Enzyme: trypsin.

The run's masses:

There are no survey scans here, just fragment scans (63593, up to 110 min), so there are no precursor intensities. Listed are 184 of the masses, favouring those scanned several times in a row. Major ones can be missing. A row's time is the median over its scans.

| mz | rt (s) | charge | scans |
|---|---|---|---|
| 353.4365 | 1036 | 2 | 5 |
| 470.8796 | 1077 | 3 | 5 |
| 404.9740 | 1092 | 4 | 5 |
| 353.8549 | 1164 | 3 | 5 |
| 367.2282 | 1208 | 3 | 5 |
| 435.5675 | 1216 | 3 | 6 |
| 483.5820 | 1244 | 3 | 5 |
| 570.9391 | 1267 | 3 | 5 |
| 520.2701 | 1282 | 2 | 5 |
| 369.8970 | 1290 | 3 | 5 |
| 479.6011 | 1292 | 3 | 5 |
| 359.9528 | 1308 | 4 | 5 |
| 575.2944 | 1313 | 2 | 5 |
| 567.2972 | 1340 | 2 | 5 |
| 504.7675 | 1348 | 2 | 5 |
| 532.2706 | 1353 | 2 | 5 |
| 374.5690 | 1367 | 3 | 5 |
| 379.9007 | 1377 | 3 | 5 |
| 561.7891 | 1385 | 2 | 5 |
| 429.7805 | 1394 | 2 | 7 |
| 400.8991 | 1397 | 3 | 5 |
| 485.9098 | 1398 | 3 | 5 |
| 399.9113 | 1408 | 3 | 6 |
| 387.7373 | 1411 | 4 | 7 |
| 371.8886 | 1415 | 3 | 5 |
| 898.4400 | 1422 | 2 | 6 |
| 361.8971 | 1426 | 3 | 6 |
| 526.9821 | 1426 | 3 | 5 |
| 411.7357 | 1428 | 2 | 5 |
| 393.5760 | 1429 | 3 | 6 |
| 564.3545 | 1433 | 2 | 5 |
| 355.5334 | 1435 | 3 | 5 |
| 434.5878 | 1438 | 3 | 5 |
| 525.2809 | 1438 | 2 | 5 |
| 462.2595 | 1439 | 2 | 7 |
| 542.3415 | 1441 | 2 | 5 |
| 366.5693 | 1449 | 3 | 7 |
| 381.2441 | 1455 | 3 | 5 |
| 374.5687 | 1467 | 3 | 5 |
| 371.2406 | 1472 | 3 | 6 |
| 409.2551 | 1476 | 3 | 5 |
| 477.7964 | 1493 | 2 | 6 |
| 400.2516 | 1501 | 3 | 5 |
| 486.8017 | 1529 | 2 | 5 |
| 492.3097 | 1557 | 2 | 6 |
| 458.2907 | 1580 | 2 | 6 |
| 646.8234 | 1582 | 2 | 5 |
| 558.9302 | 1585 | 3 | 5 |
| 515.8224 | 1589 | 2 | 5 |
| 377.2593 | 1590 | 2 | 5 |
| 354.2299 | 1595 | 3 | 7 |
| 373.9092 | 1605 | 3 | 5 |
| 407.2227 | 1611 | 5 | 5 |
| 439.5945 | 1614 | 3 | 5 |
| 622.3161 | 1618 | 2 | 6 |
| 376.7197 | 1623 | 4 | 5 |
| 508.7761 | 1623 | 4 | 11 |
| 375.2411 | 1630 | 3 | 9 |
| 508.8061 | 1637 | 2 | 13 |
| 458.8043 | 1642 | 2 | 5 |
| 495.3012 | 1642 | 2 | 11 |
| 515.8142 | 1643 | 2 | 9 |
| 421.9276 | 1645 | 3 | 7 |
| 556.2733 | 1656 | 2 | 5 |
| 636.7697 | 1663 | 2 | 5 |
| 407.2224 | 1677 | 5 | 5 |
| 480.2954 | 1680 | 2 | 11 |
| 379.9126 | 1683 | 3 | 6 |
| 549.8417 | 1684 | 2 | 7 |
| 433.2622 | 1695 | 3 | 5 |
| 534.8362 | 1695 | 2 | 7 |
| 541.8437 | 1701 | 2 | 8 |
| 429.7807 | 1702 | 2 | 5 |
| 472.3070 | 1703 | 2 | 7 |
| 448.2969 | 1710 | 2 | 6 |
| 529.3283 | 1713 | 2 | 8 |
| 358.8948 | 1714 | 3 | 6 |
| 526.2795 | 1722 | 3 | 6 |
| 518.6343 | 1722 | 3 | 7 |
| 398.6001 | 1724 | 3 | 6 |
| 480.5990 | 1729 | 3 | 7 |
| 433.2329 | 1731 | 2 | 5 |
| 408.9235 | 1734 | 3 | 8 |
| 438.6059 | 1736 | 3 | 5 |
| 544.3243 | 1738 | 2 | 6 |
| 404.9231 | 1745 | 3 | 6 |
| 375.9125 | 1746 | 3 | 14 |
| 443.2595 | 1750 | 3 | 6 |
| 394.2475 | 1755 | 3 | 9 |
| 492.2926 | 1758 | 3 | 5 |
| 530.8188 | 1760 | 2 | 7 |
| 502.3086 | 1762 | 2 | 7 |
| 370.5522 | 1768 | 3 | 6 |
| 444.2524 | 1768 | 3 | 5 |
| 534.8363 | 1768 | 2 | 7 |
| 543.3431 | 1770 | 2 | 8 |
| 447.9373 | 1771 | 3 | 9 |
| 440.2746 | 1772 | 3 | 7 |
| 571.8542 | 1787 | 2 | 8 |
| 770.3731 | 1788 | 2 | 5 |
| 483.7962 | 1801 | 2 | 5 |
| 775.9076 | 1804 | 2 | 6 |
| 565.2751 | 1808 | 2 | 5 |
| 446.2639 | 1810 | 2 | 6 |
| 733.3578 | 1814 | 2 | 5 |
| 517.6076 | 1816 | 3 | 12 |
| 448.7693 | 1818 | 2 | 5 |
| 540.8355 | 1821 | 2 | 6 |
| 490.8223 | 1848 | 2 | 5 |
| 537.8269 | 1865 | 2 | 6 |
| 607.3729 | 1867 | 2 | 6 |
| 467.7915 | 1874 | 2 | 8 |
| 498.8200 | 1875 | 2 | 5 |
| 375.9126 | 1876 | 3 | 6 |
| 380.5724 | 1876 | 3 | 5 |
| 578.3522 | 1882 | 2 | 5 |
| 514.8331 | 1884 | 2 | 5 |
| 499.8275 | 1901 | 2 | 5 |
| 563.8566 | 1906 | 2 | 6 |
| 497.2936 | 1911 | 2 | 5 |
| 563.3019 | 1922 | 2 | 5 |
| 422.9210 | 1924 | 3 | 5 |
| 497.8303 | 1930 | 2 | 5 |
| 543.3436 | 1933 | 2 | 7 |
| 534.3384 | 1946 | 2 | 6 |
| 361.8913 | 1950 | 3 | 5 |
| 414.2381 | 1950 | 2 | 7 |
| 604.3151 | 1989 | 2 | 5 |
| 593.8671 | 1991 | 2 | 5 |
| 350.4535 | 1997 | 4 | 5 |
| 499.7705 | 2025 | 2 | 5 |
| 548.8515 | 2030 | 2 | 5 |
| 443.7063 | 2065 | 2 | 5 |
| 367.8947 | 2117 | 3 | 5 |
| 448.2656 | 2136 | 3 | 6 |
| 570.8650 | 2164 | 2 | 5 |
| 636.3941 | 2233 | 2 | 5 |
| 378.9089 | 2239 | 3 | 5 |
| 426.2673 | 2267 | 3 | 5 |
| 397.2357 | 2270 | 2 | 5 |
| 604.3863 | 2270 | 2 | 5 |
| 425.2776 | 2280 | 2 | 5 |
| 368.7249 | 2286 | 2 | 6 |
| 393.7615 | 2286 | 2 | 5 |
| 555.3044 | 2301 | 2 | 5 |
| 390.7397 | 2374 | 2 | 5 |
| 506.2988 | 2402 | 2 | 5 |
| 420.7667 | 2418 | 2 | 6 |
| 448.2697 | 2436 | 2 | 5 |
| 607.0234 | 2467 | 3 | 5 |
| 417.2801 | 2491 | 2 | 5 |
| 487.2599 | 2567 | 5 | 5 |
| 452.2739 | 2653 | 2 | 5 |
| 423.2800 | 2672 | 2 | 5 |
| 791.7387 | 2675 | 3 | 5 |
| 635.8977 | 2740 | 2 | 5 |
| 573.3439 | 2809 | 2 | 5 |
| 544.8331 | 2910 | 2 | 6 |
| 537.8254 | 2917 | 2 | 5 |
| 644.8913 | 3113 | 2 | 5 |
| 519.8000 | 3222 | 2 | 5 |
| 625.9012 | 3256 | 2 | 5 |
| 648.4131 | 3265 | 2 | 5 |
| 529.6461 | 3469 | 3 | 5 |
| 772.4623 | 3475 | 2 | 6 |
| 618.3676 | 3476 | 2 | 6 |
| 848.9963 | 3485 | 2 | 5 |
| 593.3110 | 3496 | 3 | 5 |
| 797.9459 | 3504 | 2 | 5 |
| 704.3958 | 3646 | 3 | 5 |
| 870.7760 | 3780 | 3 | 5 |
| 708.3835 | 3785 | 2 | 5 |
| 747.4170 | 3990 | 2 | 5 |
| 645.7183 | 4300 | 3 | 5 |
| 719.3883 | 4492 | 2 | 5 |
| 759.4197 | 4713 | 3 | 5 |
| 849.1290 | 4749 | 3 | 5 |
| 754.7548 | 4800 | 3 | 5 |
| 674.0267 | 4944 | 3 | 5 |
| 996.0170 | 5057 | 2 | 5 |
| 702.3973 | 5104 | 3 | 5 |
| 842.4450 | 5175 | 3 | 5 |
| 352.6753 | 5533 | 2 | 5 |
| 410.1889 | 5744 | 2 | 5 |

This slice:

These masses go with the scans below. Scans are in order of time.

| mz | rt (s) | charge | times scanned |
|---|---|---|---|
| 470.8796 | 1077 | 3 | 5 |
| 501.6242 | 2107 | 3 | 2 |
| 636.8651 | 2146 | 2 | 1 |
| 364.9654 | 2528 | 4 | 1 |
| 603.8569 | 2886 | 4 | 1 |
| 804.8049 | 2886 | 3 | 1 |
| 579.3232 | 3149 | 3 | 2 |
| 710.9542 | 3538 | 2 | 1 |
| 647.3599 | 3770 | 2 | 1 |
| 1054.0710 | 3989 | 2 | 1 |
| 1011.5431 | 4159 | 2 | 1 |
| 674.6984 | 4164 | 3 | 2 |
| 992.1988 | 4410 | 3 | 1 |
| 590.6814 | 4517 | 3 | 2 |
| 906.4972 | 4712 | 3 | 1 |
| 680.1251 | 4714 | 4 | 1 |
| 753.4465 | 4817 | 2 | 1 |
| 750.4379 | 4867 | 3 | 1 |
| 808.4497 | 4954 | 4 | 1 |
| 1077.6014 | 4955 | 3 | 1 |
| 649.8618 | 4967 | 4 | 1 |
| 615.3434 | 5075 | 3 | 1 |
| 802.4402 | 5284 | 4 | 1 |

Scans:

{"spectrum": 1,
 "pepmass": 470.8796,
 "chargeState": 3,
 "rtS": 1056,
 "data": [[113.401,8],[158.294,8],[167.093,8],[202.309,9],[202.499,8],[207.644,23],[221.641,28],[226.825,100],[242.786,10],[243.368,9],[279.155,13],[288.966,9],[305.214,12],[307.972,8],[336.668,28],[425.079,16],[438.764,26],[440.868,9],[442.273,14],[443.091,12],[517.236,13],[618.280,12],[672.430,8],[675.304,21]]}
Matches:
* [TMTpro]-HDDGTGDM[Oxidation]SR, probability 0.85
* something else, probability 0.15
Labelled peaks:
m/z 336.668: b3^2+
m/z 221.641: b1^2+
m/z 675.304: y7-CH4SO
m/z 442.273: b1
m/z 517.236: y5-CH4SO
m/z 279.155: b2^2+
m/z 618.280: y6-CH4SO
m/z 305.214: tag ion

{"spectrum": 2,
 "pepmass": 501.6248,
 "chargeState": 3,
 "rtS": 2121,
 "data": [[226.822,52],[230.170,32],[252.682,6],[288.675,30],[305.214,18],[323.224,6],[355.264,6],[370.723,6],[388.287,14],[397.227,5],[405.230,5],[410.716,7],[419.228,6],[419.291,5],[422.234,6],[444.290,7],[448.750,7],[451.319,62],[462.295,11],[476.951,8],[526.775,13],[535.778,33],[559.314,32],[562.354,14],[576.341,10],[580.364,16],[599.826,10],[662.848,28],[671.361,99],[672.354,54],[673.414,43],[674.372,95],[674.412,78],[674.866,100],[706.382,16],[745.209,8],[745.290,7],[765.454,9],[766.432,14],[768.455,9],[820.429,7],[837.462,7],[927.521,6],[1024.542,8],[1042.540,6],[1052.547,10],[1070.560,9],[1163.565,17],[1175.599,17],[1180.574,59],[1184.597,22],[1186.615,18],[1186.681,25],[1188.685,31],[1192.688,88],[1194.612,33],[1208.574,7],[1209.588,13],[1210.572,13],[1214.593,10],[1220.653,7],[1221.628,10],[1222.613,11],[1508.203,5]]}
Matches:
* [TMTpro]-RDFNSQK[TMTpro], probability 0.95
Labelled peaks:
m/z 451.319: y1
m/z 559.314: b2-NH3
m/z 288.675: b2^2+
m/z 305.214: tag ion
m/z 706.382: b3-NH3
m/z 562.354: y2-NH3
m/z 526.775: b6^2+
m/z 1052.547: b6
m/z 576.341: b2
m/z 1024.542: y6-H2O
m/z 820.429: b4-NH3
m/z 837.462: b4
m/z 410.716: b4-NH3^2+
m/z 419.228: b4^2+
m/z 1042.540: y6
m/z 927.521: y5

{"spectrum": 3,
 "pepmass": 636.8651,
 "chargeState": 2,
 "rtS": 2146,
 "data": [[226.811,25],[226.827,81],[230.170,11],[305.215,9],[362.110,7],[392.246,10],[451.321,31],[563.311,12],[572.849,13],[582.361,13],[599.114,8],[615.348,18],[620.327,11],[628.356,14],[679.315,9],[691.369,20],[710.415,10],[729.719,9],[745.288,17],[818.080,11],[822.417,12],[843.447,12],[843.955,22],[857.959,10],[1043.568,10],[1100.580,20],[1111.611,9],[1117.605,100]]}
Matches:
* [TMTpro]-SGNGAMK[TMTpro], probability 0.99
Labelled peaks:
m/z 451.321: y1
m/z 691.369: b5
m/z 628.356: p-NH3^2+
m/z 582.361: y2
m/z 563.311: b3
m/z 822.417: b6
m/z 620.327: b4
m/z 392.246: b1
m/z 710.415: y4
m/z 305.215: tag ion

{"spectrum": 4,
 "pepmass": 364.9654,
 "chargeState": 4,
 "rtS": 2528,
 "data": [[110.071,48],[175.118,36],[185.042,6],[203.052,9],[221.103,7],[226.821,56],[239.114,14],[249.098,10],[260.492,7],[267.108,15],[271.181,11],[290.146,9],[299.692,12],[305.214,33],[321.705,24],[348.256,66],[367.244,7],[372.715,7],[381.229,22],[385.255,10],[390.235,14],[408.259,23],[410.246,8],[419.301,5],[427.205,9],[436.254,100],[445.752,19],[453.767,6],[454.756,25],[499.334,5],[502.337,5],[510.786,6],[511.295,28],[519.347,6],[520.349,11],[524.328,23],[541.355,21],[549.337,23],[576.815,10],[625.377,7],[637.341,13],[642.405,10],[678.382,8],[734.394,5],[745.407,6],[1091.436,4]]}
Matches:
* [TMTpro]-MLQ[Deamidated]HTPIRR, probability 0.99
Labelled peaks:
m/z 436.254: b1
m/z 110.071: Imm-H
m/z 175.118: y1
m/z 305.214: tag ion
m/z 511.295: y8^2+
m/z 454.756: y7^2+
m/z 321.705: y5^2+
m/z 408.259: a1
m/z 549.337: b2
m/z 524.328: y4-NH3
m/z 381.229: y6-H2O^2+
m/z 541.355: y4
m/z 445.752: y7-H2O^2+
m/z 267.108: internal Q[Deamidated]H
m/z 390.235: y6^2+
m/z 239.114: internal HT
m/z 271.181: y4^2+
m/z 642.405: y5
m/z 678.382: b3
m/z 625.377: y5-NH3
m/z 221.103: internal HT-H2O
m/z 260.492: y6^3+
m/z 367.244: internal PIR

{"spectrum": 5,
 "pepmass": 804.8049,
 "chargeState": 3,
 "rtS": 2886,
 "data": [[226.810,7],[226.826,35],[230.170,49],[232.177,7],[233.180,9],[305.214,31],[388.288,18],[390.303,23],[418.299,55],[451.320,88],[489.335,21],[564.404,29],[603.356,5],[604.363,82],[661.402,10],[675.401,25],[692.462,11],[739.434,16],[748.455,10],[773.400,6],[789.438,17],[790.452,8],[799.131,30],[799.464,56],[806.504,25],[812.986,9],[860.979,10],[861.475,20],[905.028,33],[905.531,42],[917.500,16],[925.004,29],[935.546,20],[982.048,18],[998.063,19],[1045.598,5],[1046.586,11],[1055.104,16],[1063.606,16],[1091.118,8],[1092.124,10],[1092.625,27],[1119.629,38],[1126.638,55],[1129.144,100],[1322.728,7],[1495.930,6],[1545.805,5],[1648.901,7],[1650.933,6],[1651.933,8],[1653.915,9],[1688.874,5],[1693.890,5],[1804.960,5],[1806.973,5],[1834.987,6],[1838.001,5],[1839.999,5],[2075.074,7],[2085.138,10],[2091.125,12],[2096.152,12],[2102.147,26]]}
Matches:
* [TMTpro]-IADGQQK[TMTpro]QENQIK[TMTpro], probability 0.99
Labelled peaks:
m/z 451.320: y1
m/z 604.363: b3
m/z 799.464: p-NH3^3+ isotope
m/z 418.299: b1
m/z 905.531: y10^2+ isotope
m/z 905.028: y10^2+
m/z 305.214: tag ion
m/z 799.131: p-NH3^3+
m/z 925.004: b11^2+
m/z 564.404: y2
m/z 675.401: b7^2+
m/z 806.504: y4
m/z 390.303: a1
m/z 489.335: b2
m/z 935.546: y5
m/z 861.475: b10^2+ isotope
m/z 998.063: y12^2+
m/z 789.438: b5
m/z 739.434: b8^2+
m/z 1063.606: y6
m/z 917.500: b6
m/z 1046.586: y6-NH3
m/z 692.462: y3
m/z 860.979: b10^2+
m/z 748.455: y7^2+
m/z 1045.598: y6-H2O

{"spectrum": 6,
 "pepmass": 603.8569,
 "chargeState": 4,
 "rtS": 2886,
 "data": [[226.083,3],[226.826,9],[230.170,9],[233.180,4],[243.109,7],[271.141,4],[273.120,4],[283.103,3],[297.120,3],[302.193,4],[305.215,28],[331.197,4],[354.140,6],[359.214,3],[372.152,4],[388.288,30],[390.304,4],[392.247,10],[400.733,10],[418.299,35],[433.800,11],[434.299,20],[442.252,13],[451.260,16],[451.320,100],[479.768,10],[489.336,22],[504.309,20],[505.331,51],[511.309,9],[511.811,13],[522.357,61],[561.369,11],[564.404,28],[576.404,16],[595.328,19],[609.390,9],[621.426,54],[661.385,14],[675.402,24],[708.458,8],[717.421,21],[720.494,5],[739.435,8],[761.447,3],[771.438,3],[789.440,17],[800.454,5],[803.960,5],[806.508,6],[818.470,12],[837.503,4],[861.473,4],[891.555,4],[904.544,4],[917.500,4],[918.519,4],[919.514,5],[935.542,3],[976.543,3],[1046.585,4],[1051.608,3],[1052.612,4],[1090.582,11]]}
Same neutral mass as scan 5, in a different charge state and at about the same time. Shared peaks include that scan's b5, b6, b7^2+, b8^2+, y1, y2, y4 and y5.
Matches:
* [TMTpro]-IADGQQK[TMTpro]QENQIK[TMTpro], probability 0.99
Labelled peaks:
m/z 451.320: y1
m/z 418.299: b1
m/z 305.215: tag ion
m/z 564.404: y2
m/z 675.402: b7^2+
m/z 489.336: b2
m/z 789.440: b5
m/z 661.385: b4
m/z 739.435: b8^2+
m/z 806.508: y4
m/z 354.140: internal QEN-H2O
m/z 803.960: b9^2+
m/z 1046.585: y6-NH3
m/z 390.304: a1
m/z 917.500: b6
m/z 372.152: internal QEN
m/z 918.519: y5-NH3
m/z 761.447: a5
m/z 771.438: b5-H2O
m/z 935.542: y5
Looks chimeric with: [TMTpro]-QAVNTTGNVVAK[TMTpro]/3 at m/z 604.03, with b2 504.309, y2 522.357, y3 621.426, b4 717.421, y4 720.494, b5 818.470, y6 891.555, b6 919.514, b7 976.543, b8 1090.582

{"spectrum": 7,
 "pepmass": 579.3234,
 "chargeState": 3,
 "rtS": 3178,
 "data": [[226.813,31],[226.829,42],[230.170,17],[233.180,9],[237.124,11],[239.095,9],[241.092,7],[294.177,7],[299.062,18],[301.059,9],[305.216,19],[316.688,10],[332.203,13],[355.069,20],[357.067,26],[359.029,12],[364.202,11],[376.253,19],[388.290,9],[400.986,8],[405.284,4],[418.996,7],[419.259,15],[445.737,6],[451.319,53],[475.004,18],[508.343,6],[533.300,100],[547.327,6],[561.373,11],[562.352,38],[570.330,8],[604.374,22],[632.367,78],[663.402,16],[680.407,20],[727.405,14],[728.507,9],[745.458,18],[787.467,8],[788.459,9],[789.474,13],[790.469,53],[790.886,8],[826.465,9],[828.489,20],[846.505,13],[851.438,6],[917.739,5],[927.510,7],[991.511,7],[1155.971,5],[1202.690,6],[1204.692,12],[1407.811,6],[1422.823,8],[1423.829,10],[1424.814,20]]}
Matches:
* [TMTpro]-NNVITYM[Oxidation]EK[TMTpro], probability 0.99
Labelled peaks:
m/z 533.300: b2
m/z 632.367: b3
m/z 451.319: y1
m/z 562.352: y2-H2O
m/z 604.374: a3
m/z 828.489: b5-H2O
m/z 305.216: tag ion
m/z 745.458: b4
m/z 663.402: y3-CH4SO
m/z 419.259: b1
m/z 727.405: y3
m/z 332.203: y3-CH4SO^2+
m/z 846.505: b5
m/z 364.202: y3^2+
m/z 826.465: y4-CH4SO
m/z 927.510: y5-CH4SO
m/z 991.511: y5
m/z 445.737: y4^2+

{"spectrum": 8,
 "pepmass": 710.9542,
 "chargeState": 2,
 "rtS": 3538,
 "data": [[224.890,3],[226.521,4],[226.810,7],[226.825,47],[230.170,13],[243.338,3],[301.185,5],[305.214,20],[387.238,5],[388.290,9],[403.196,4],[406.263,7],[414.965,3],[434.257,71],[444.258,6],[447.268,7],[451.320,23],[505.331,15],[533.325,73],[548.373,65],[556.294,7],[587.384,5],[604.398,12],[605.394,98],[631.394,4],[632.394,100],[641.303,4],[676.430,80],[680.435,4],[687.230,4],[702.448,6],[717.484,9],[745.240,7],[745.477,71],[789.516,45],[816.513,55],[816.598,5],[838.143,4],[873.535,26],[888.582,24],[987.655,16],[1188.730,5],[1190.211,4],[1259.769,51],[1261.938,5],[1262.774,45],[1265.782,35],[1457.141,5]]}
Matches:
* [TMTpro]-EVVIAGPK[TMTpro], probability 0.99
Labelled peaks:
m/z 632.394: b3
m/z 605.394: y3
m/z 676.430: y4
m/z 533.325: b2
m/z 745.477: b4
m/z 434.257: b1
m/z 548.373: y2
m/z 816.513: b5
m/z 789.516: y5
m/z 873.535: b6
m/z 888.582: y6
m/z 451.320: y1
m/z 305.214: tag ion
m/z 987.655: y7
m/z 505.331: a2
m/z 604.398: a3
m/z 717.484: a4
m/z 406.263: a1
m/z 587.384: y3-H2O

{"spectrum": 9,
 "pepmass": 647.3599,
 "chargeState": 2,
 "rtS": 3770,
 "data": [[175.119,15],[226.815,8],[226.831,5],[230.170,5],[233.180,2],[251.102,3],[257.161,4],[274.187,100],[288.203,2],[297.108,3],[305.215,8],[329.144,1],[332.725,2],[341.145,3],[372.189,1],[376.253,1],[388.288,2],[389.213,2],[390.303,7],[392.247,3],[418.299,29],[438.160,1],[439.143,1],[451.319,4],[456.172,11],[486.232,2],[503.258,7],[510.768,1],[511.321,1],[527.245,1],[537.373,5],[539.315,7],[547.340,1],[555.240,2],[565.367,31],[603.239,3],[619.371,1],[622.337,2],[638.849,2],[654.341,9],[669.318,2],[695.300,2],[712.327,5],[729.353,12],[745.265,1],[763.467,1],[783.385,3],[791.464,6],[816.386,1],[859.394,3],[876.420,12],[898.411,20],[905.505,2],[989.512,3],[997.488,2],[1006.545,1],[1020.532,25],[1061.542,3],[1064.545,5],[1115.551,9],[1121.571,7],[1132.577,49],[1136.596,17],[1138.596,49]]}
Matches:
* [TMTpro]-LFPENDVR, probability 0.99
Labelled peaks:
m/z 274.187: y2
m/z 565.367: b2
m/z 418.299: b1
m/z 1020.532: b6
m/z 175.119: y1
m/z 729.353: y6
m/z 876.420: y7
m/z 456.172: internal PEND
m/z 305.215: tag ion
m/z 390.303: a1
m/z 503.258: y4
m/z 791.464: b4
m/z 712.327: y6-NH3
m/z 537.373: a2
m/z 257.161: y2-NH3
m/z 859.394: y7-NH3
m/z 341.145: internal PEN
m/z 555.240: internal PENDV
m/z 905.505: b5
m/z 389.213: y3
m/z 638.849: p-NH3^2+
m/z 486.232: y4-NH3
m/z 329.144: internal NDV
m/z 763.467: a4
m/z 372.189: y3-NH3

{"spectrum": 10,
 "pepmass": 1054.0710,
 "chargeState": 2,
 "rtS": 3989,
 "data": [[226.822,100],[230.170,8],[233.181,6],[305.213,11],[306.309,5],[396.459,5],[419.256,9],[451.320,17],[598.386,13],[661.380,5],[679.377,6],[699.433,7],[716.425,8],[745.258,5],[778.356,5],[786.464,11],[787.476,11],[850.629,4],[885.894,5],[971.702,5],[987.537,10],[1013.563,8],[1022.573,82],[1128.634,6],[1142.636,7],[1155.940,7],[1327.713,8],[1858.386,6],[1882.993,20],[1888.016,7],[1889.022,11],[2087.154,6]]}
Matches:
* [TMTpro]-NM[Oxidation]LTGQNLESTFK[TMTpro], probability 0.99
Labelled peaks:
m/z 451.320: y1
m/z 598.386: y2
m/z 786.464: y4
m/z 305.213: tag ion
m/z 419.256: b1
m/z 1327.713: y9
m/z 716.425: b4-CH4SO
m/z 1142.636: y7
m/z 699.433: y3
m/z 1128.634: b8-CH4SO
m/z 679.377: b3

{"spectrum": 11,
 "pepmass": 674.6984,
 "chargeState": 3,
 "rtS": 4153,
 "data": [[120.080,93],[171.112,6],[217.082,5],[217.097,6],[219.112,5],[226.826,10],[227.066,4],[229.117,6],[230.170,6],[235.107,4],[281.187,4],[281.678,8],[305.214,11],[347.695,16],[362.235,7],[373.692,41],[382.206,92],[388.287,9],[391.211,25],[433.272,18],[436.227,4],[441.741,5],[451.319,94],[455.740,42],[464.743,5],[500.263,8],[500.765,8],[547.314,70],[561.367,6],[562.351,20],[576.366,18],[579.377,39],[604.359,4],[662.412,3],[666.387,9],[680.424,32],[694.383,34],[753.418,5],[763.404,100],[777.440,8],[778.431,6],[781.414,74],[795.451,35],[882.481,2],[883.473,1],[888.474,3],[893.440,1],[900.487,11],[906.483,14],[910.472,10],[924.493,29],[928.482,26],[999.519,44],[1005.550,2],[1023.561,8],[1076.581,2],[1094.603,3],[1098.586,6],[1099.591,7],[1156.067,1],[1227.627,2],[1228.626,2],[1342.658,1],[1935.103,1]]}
Matches:
* [TMTpro]-GANFSFAVEDTQK[TMTpro], probability 0.99
Labelled peaks:
m/z 763.404: b5-H2O
m/z 451.319: y1
m/z 120.080: Imm-F
m/z 781.414: b5
m/z 547.314: b3
m/z 999.519: b7
m/z 579.377: y2
m/z 795.451: y4
m/z 694.383: b4
m/z 680.424: y3
m/z 924.493: y5
m/z 928.482: b6
m/z 562.351: y2-NH3
m/z 433.272: b2
m/z 906.483: y5-H2O
m/z 305.214: tag ion
m/z 900.487: a6
m/z 910.472: b6-H2O
m/z 666.387: a4
m/z 777.440: y4-H2O
m/z 1023.561: y6
m/z 281.678: y2-NH3^2+
m/z 362.235: b1
m/z 1099.591: b8 isotope
m/z 171.112: internal AV
m/z 561.367: y2-H2O
m/z 1098.586: b8
m/z 778.431: y4-NH3
m/z 217.097: internal FS-H2O
m/z 229.117: internal VE
m/z 753.418: a5
m/z 217.082: internal DT
m/z 219.112: internal FA
m/z 235.107: internal FS
m/z 1094.603: y7
m/z 662.412: y3-H2O
m/z 1228.626: b9 isotope
m/z 1005.550: y6-H2O
m/z 1227.627: b9
m/z 1076.581: y7-H2O
m/z 1342.658: b10

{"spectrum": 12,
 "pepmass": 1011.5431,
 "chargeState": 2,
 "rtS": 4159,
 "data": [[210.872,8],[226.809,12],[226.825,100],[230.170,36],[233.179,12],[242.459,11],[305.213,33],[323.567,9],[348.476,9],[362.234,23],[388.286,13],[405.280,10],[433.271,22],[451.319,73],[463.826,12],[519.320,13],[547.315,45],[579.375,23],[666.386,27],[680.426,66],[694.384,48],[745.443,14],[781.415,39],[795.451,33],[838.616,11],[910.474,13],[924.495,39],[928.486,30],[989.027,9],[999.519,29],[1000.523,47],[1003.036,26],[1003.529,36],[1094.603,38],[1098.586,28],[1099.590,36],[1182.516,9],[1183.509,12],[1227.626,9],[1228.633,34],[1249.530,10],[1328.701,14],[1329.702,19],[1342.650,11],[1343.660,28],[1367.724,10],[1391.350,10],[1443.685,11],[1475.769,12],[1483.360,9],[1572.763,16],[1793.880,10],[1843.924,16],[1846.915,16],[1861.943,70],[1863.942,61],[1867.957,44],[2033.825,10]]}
The same neutral mass as scan 11, at another charge and at about the same time. The peaks in common include scan 11's b9, b10, y1, y2, y3, y4, y5 and y7.
Matches:
* [TMTpro]-GANFSFAVEDTQK[TMTpro], probability 0.99
Labelled peaks:
m/z 451.319: y1
m/z 680.426: y3
m/z 694.384: b4
m/z 547.315: b3
m/z 924.495: y5
m/z 781.415: b5
m/z 1094.603: y7
m/z 1003.529: p-NH3^2+ isotope
m/z 1099.590: b8 isotope
m/z 305.213: tag ion
m/z 795.451: y4
m/z 928.486: b6
m/z 999.519: b7
m/z 1098.586: b8
m/z 666.386: a4
m/z 1003.036: p-NH3^2+
m/z 362.234: b1
m/z 579.375: y2
m/z 433.271: b2
m/z 1329.702: y9 isotope
m/z 1328.701: y9
m/z 519.320: a3
m/z 910.474: b6-H2O
m/z 1475.769: y10
m/z 1342.650: b10
m/z 405.280: a2
m/z 1227.626: b9

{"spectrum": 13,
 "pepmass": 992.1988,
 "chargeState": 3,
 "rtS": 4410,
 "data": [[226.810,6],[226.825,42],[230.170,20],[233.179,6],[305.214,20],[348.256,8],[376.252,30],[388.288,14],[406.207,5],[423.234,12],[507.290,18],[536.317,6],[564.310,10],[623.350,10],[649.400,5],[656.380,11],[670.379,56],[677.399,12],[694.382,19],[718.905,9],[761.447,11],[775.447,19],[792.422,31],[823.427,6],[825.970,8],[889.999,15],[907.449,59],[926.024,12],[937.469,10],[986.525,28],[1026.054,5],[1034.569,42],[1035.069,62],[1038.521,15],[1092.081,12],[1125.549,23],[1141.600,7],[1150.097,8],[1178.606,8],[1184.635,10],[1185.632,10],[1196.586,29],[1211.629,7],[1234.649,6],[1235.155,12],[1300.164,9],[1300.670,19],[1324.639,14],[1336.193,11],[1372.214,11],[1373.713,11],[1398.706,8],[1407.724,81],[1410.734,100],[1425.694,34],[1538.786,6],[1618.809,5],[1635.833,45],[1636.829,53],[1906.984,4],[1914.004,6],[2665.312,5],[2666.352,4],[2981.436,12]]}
Matches:
* [TMTpro]-AMGLDDK[TMTpro]PITQASTNEASIFTR, probability 0.99
Labelled peaks:
m/z 1035.069: y16^2+ isotope
m/z 907.449: b6
m/z 670.379: b7^2+
m/z 1636.829: y15 isotope
m/z 1635.833: y15
m/z 1034.569: y16^2+
m/z 1425.694: y13
m/z 792.422: b5
m/z 376.252: b1
m/z 1196.586: y11
m/z 986.525: p-NH3^3+
m/z 1125.549: y10
m/z 305.214: tag ion
m/z 694.382: y6
m/z 1300.670: y21^2+ isotope
m/z 775.447: b9^2+
m/z 507.290: b2
m/z 889.999: b11^2+
m/z 1038.521: y9
m/z 1324.639: y12
m/z 1092.081: y17^2+
m/z 423.234: y3
m/z 677.399: b4
m/z 1235.155: y20^2+ isotope
m/z 564.310: b3
m/z 937.469: y8
m/z 623.350: y5
m/z 718.905: b8^2+
m/z 1300.164: y21^2+
m/z 825.970: b10^2+
m/z 348.256: a1
m/z 1211.629: b18-NH3^2+
m/z 536.317: y4
m/z 1234.649: y20^2+
m/z 823.427: y7
m/z 1538.786: y14
m/z 1618.809: y15-NH3
m/z 406.207: y3-NH3
m/z 1026.054: y16-NH3^2+
m/z 649.400: a4

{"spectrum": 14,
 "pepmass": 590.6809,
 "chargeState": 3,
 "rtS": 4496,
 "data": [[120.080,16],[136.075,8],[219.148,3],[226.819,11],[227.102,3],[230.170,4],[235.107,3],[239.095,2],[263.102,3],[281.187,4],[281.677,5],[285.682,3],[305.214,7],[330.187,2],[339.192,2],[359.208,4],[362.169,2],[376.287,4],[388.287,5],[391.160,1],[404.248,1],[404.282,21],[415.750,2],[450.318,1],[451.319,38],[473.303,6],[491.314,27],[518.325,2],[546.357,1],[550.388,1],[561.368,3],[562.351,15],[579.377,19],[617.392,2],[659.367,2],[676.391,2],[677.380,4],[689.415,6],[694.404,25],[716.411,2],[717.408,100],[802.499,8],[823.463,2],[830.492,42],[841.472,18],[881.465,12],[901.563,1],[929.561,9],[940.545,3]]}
Matches:
* [TMTpro]-VSPEIVFDQK[TMTpro], probability 0.99
Labelled peaks:
m/z 717.408: b4
m/z 830.492: b5
m/z 451.319: y1
m/z 491.314: b2
m/z 694.404: y3
m/z 404.282: b1
m/z 579.377: y2
m/z 841.472: y4
m/z 120.080: Imm-F
m/z 562.351: y2-NH3
m/z 929.561: b6
m/z 802.499: a5
m/z 305.214: tag ion
m/z 689.415: a4
m/z 473.303: b2-H2O
m/z 281.677: y2-NH3^2+
m/z 376.287: a1
m/z 677.380: y3-NH3
m/z 561.368: y2-H2O
m/z 263.102: internal FD
m/z 227.102: internal PE
m/z 235.107: internal FD-CO
m/z 940.545: y5
m/z 339.192: y3-NH3^2+
m/z 823.463: y4-H2O
m/z 362.169: internal VFD
m/z 676.391: y3-H2O
m/z 901.563: a6
m/z 391.160: internal FDQ

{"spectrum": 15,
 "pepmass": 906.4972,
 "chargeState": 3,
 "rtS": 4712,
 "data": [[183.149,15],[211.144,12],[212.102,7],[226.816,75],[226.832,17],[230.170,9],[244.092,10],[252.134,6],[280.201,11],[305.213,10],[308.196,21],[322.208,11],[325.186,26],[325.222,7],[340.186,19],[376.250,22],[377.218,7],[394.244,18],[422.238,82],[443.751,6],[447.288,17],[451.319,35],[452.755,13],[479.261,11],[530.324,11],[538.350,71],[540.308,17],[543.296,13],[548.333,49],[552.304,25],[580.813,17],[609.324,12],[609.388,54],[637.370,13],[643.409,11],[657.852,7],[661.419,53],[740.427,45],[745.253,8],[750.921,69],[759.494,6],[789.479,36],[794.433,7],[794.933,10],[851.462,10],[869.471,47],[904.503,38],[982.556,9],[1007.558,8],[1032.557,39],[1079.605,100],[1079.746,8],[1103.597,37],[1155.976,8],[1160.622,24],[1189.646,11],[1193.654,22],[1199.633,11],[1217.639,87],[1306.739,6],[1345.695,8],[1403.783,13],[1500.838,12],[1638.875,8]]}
Matches:
* [TMTpro]-AATLQDQAGGPPLNPIEMASK[TMTpro], probability 0.99
Labelled peaks:
m/z 1079.605: y7
m/z 1217.639: b10
m/z 422.238: internal PPLN
m/z 538.350: y2
m/z 750.921: y11^2+
m/z 609.388: y3
m/z 661.419: b4
m/z 548.333: b3
m/z 869.471: y5
m/z 740.427: y4
m/z 1032.557: b7
m/z 904.503: b6
m/z 1103.597: b8
m/z 789.479: b5
m/z 451.319: y1
m/z 325.186: internal PLN
m/z 1160.622: b9
m/z 376.250: b1
m/z 1193.654: y8
m/z 308.196: internal PPL
m/z 340.186: internal PIE
m/z 447.288: b2
m/z 540.308: y7^2+
m/z 183.149: internal PL-CO
m/z 1403.783: y10
m/z 1500.838: y11
m/z 211.144: internal PL
m/z 530.324: b3-H2O
m/z 1189.646: a10
m/z 1199.633: b10-H2O
m/z 643.409: b4-H2O
m/z 851.462: y5-H2O
m/z 244.092: internal QD
m/z 305.213: tag ion
m/z 982.556: y6
m/z 1638.875: b14
m/z 212.102: internal NP
m/z 1306.739: y9
m/z 252.134: internal GPP

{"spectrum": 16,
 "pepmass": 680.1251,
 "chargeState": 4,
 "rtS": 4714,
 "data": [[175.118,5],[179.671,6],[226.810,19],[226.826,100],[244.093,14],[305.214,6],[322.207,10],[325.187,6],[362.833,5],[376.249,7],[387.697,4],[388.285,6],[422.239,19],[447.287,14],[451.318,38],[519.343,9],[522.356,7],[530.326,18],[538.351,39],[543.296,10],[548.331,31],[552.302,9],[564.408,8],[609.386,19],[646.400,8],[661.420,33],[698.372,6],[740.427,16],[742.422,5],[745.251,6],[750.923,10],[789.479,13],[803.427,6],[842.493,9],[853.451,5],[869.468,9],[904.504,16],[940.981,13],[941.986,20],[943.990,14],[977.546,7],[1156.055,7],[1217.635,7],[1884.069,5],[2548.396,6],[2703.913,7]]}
The same neutral mass as scan 15, in a different charge state and at about the same time. Shared peaks include scan 15's b6, b10, y1, y2, y3, y4, y5 and y11^2+.
Matches:
* [TMTpro]-AATLQDQAGGPPLNPIEMASK[TMTpro], probability 0.99
Labelled peaks:
m/z 538.351: y2
m/z 451.318: y1
m/z 661.420: b4
m/z 548.331: b3
m/z 422.239: internal PPLN
m/z 609.386: y3
m/z 530.326: b3-H2O
m/z 904.504: b6
m/z 740.427: y4
m/z 244.093: internal QD
m/z 447.287: b2
m/z 789.479: b5
m/z 750.923: y11^2+
m/z 869.468: y5
m/z 1217.635: b10
m/z 376.249: b1
m/z 305.214: tag ion
m/z 325.187: internal PLN

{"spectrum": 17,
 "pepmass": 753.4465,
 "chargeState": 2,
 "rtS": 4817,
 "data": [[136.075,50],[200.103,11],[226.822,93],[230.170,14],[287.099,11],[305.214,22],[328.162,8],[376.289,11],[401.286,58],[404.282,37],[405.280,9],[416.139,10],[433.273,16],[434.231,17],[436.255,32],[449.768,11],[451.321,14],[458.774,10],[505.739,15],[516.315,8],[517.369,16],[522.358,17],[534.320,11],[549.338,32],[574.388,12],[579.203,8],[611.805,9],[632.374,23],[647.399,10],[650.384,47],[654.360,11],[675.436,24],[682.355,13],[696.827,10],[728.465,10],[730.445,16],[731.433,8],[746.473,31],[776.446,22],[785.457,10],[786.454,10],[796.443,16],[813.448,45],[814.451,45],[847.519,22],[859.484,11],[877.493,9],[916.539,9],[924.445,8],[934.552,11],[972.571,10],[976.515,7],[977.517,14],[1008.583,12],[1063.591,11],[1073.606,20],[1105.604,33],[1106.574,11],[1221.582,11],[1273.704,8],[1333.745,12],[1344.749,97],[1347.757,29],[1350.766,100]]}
Matches:
* [TMTpro]-QTLETLDLLR, probability 0.99
Labelled peaks:
m/z 401.286: y3
m/z 1105.604: b7
m/z 776.446: b4
m/z 305.214: tag ion
m/z 433.273: b1
m/z 730.445: y6
m/z 534.320: b2
m/z 859.484: y7
m/z 647.399: b3
m/z 972.571: y8
m/z 405.280: a1
m/z 877.493: b5
m/z 516.315: y4

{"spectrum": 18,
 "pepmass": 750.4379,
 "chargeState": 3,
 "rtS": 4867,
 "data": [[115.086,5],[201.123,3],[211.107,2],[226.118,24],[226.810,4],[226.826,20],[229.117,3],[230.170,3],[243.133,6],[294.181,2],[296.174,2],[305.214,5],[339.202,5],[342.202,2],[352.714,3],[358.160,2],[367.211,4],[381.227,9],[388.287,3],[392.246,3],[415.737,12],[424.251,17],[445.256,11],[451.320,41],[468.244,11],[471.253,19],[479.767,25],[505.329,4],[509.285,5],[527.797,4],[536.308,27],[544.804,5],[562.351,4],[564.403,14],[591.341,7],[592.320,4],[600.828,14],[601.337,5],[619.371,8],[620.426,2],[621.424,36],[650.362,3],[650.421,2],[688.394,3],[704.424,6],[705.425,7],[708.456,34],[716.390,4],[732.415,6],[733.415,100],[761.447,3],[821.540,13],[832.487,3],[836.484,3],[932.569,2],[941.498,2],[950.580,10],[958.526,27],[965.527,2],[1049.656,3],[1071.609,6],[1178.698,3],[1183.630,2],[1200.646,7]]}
Matches:
* [TMTpro]-SLGGNPQIEVELSGLK[TMTpro], probability 0.99
Labelled peaks:
m/z 733.415: b5
m/z 451.320: y1
m/z 621.424: y3
m/z 708.456: y4
m/z 958.526: b7
m/z 226.118: internal PQ
m/z 564.403: y2
m/z 821.540: y5
m/z 468.244: internal PQIE
m/z 950.580: y6
m/z 619.371: b4
m/z 1200.646: b9
m/z 1071.609: b8
m/z 243.133: internal IE
m/z 305.214: tag ion
m/z 339.202: internal PQI
m/z 505.329: b2
m/z 716.390: b5-NH3
m/z 562.351: b3
m/z 392.246: b1
m/z 1178.698: y8
m/z 229.117: internal EV
m/z 201.123: internal LS
m/z 1049.656: y7
m/z 342.202: internal IEV
m/z 941.498: b7-NH3
m/z 932.569: y6-H2O
m/z 211.107: internal EV-H2O
m/z 358.160: internal EVE
m/z 1183.630: b9-NH3

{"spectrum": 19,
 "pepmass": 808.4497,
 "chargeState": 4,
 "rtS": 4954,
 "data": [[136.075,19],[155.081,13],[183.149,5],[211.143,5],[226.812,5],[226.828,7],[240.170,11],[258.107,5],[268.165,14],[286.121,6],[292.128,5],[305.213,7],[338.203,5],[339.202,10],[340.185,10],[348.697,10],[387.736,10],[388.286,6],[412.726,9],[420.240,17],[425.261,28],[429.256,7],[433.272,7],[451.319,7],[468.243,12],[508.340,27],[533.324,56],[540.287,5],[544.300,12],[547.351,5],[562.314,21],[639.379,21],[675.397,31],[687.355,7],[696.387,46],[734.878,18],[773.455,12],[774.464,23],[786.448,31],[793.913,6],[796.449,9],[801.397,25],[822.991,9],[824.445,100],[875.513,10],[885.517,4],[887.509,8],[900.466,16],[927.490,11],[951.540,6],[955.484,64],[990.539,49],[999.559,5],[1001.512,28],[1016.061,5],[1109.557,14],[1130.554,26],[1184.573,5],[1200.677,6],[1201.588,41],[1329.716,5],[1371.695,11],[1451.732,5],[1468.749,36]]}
Matches:
* [TMTpro]-QEIVTDPLEQEVNK[TMTpro]NVFMGK[TMTpro], probability 0.99
Labelled peaks:
m/z 990.539: b6
m/z 786.448: y4
m/z 675.397: b3
m/z 508.340: y2
m/z 774.464: b4
m/z 639.379: y3
m/z 562.314: b2
m/z 544.300: b2-H2O
m/z 468.243: internal PLEQ
m/z 773.455: y8^2+
m/z 875.513: b5
m/z 340.185: internal PLE
m/z 822.991: y9^2+
m/z 887.509: y10^2+
m/z 451.319: y1
m/z 305.213: tag ion
m/z 433.272: b1
m/z 1200.677: b8
m/z 951.540: y11^2+
m/z 1016.061: y12^2+
m/z 1329.716: b9
m/z 999.559: y6
m/z 885.517: y5
Looks chimeric with: [TMTpro]-DIYQMPGIAETVNFDHIR/3 at m/z 808.41, with y3 425.261, b2 533.324, y4 540.287, y5 687.355, b3 696.387, y6 801.397, b4 824.445, y7 900.466, b5 955.484, y8 1001.512, b7 1109.557, y9 1130.554, y10 1201.588, y12 1371.695, y13 1468.749

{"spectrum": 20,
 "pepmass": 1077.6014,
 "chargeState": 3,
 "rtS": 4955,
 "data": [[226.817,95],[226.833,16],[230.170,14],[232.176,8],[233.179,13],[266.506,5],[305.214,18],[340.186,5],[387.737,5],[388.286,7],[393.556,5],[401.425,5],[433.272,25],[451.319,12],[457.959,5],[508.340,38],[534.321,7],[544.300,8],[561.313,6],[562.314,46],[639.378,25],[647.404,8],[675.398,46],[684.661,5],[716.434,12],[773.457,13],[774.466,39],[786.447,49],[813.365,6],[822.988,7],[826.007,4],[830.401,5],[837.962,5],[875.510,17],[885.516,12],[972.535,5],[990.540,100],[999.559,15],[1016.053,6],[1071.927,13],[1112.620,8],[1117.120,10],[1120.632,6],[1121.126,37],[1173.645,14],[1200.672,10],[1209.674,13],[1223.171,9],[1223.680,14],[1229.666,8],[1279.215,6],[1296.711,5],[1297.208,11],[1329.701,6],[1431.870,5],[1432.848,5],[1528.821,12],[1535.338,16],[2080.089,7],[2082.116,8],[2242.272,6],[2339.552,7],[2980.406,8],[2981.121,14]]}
The same neutral mass as scan 19, in a different charge state and at about the same time. Shared peaks include scan 19's y2, y3, y4, y5, y6, y8^2+, y9^2+ and y12^2+.
Matches:
* [TMTpro]-QEIVTDPLEQEVNK[TMTpro]NVFMGK[TMTpro], probability 0.99
Labelled peaks:
m/z 990.540: b6
m/z 786.447: y4
m/z 562.314: b2
m/z 675.398: b3
m/z 774.466: b4
m/z 508.340: y2
m/z 1121.126: y14^2+
m/z 433.272: b1
m/z 639.378: y3
m/z 305.214: tag ion
m/z 875.510: b5
m/z 999.559: y6
m/z 1173.645: b15^2+
m/z 1223.680: b16^2+ isotope
m/z 773.457: y8^2+
m/z 1071.927: p-NH3^3+
m/z 716.434: y7^2+
m/z 885.516: y5
m/z 451.319: y1
m/z 1297.208: b17^2+ isotope
m/z 1200.672: b8
m/z 1223.171: b16^2+
m/z 544.300: b2-H2O
m/z 647.404: a3
m/z 1112.620: y14-NH3^2+
m/z 534.321: a2
m/z 822.988: y9^2+
m/z 1016.053: y12^2+
m/z 1431.870: y7
m/z 340.186: internal PLE
m/z 972.535: b6-H2O
m/z 1296.711: b17^2+

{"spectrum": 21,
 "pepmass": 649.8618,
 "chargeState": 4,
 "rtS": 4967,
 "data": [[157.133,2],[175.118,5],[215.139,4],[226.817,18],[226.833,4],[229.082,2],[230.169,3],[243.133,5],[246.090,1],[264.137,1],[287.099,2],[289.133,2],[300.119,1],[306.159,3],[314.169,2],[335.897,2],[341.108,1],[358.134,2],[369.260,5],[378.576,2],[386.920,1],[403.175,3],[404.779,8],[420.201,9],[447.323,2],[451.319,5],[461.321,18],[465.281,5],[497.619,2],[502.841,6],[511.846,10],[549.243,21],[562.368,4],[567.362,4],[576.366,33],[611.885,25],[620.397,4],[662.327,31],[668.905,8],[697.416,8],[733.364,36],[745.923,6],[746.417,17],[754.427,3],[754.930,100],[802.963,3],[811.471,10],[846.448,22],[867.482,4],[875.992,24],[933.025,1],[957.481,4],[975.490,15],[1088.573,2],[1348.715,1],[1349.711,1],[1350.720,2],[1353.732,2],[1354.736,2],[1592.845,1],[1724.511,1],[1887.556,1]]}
Matches:
* [TMTpro]-K[TMTpro]ALTEANGDIELAIENMR, probability 0.99
Labelled peaks:
m/z 754.930: b9^2+
m/z 733.364: y6
m/z 576.366: b5^2+
m/z 662.327: y5
m/z 611.885: b6^2+
m/z 875.992: b11^2+
m/z 846.448: y7
m/z 549.243: y4
m/z 461.321: b3^2+
m/z 746.417: b9-NH3^2+
m/z 975.490: y8
m/z 511.846: b4^2+
m/z 811.471: b10^2+
m/z 420.201: y3
m/z 404.779: b2^2+
m/z 668.905: b7^2+
m/z 697.416: b8^2+
m/z 502.841: b4-H2O^2+
m/z 745.923: b9-H2O^2+
m/z 243.133: internal IE
m/z 369.260: b1^2+
m/z 175.118: y1
m/z 957.481: y8-H2O
m/z 867.482: b11-NH3^2+
m/z 215.139: internal LT
m/z 567.362: b5-H2O^2+
m/z 403.175: y3-NH3
m/z 802.963: b10-NH3^2+
m/z 306.159: y2
m/z 1088.573: y9
m/z 289.133: y2-NH3
m/z 287.099: internal NGD
m/z 314.169: internal ELA
m/z 358.134: internal ANGD
m/z 246.090: internal NM

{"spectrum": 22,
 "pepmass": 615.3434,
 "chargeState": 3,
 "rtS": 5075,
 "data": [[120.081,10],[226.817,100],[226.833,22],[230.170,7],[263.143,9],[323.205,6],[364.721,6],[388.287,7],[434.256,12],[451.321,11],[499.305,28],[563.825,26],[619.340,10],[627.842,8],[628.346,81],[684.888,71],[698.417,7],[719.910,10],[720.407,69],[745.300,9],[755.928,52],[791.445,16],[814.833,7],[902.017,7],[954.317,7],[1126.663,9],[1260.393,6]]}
Matches:
* [TMTpro]-EMK[TMTpro]EELAAALM, probability 0.99
Labelled peaks:
m/z 628.346: b5^2+
m/z 684.888: b6^2+
m/z 720.407: b7^2+
m/z 755.928: b8^2+
m/z 499.305: b3^2+
m/z 563.825: b4^2+
m/z 791.445: b9^2+
m/z 434.256: b1
m/z 619.340: b5-H2O^2+
m/z 263.143: y2

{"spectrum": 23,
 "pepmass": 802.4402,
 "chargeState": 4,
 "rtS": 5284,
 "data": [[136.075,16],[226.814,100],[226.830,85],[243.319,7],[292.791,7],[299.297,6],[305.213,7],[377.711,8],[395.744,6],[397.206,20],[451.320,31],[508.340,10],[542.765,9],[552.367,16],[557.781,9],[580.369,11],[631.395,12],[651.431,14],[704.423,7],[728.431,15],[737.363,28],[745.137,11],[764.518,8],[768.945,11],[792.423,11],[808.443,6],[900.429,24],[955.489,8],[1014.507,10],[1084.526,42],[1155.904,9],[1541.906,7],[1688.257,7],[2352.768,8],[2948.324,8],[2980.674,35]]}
Matches:
* [TMTpro]-TTDDYLTNDLTLEFTK[TMTpro]FEK[TMTpro], probability 0.90
Labelled peaks:
m/z 451.320: y1
m/z 737.363: b4
m/z 900.429: b5
m/z 136.075: Imm-Y
m/z 580.369: y2
m/z 768.945: y7^2+
m/z 704.423: y6^2+
m/z 305.213: tag ion

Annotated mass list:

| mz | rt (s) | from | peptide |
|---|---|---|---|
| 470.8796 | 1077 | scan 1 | [TMTpro]-HDDGTGDM[Oxidation]SR |
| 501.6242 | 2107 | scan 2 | [TMTpro]-RDFNSQK[TMTpro] |
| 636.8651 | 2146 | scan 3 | [TMTpro]-SGNGAMK[TMTpro] |
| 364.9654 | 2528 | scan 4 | [TMTpro]-MLQ[Deamidated]HTPIRR |
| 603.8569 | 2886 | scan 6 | [TMTpro]-IADGQQK[TMTpro]QENQIK[TMTpro] |
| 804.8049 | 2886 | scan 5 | [TMTpro]-IADGQQK[TMTpro]QENQIK[TMTpro] |
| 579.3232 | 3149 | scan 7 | [TMTpro]-NNVITYM[Oxidation]EK[TMTpro] |
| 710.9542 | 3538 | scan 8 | [TMTpro]-EVVIAGPK[TMTpro] |
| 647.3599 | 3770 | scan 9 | [TMTpro]-LFPENDVR |
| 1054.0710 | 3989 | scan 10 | [TMTpro]-NM[Oxidation]LTGQNLESTFK[TMTpro] |
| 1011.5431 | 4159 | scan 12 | [TMTpro]-GANFSFAVEDTQK[TMTpro] |
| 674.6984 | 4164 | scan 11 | [TMTpro]-GANFSFAVEDTQK[TMTpro] |
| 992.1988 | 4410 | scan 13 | [TMTpro]-AMGLDDK[TMTpro]PITQASTNEASIFTR |
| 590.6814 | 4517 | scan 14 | [TMTpro]-VSPEIVFDQK[TMTpro] |
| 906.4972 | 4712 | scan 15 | [TMTpro]-AATLQDQAGGPPLNPIEMASK[TMTpro] |
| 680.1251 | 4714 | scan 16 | [TMTpro]-AATLQDQAGGPPLNPIEMASK[TMTpro] |
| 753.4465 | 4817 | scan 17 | [TMTpro]-QTLETLDLLR |
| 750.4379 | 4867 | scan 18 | [TMTpro]-SLGGNPQIEVELSGLK[TMTpro] |
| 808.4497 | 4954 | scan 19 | [TMTpro]-QEIVTDPLEQEVNK[TMTpro]NVFMGK[TMTpro] |
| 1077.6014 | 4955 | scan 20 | [TMTpro]-QEIVTDPLEQEVNK[TMTpro]NVFMGK[TMTpro] |
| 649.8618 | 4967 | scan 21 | [TMTpro]-K[TMTpro]ALTEANGDIELAIENMR |
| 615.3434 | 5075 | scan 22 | [TMTpro]-EMK[TMTpro]EELAAALM |
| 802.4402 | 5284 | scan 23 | [TMTpro]-TTDDYLTNDLTLEFTK[TMTpro]FEK[TMTpro] |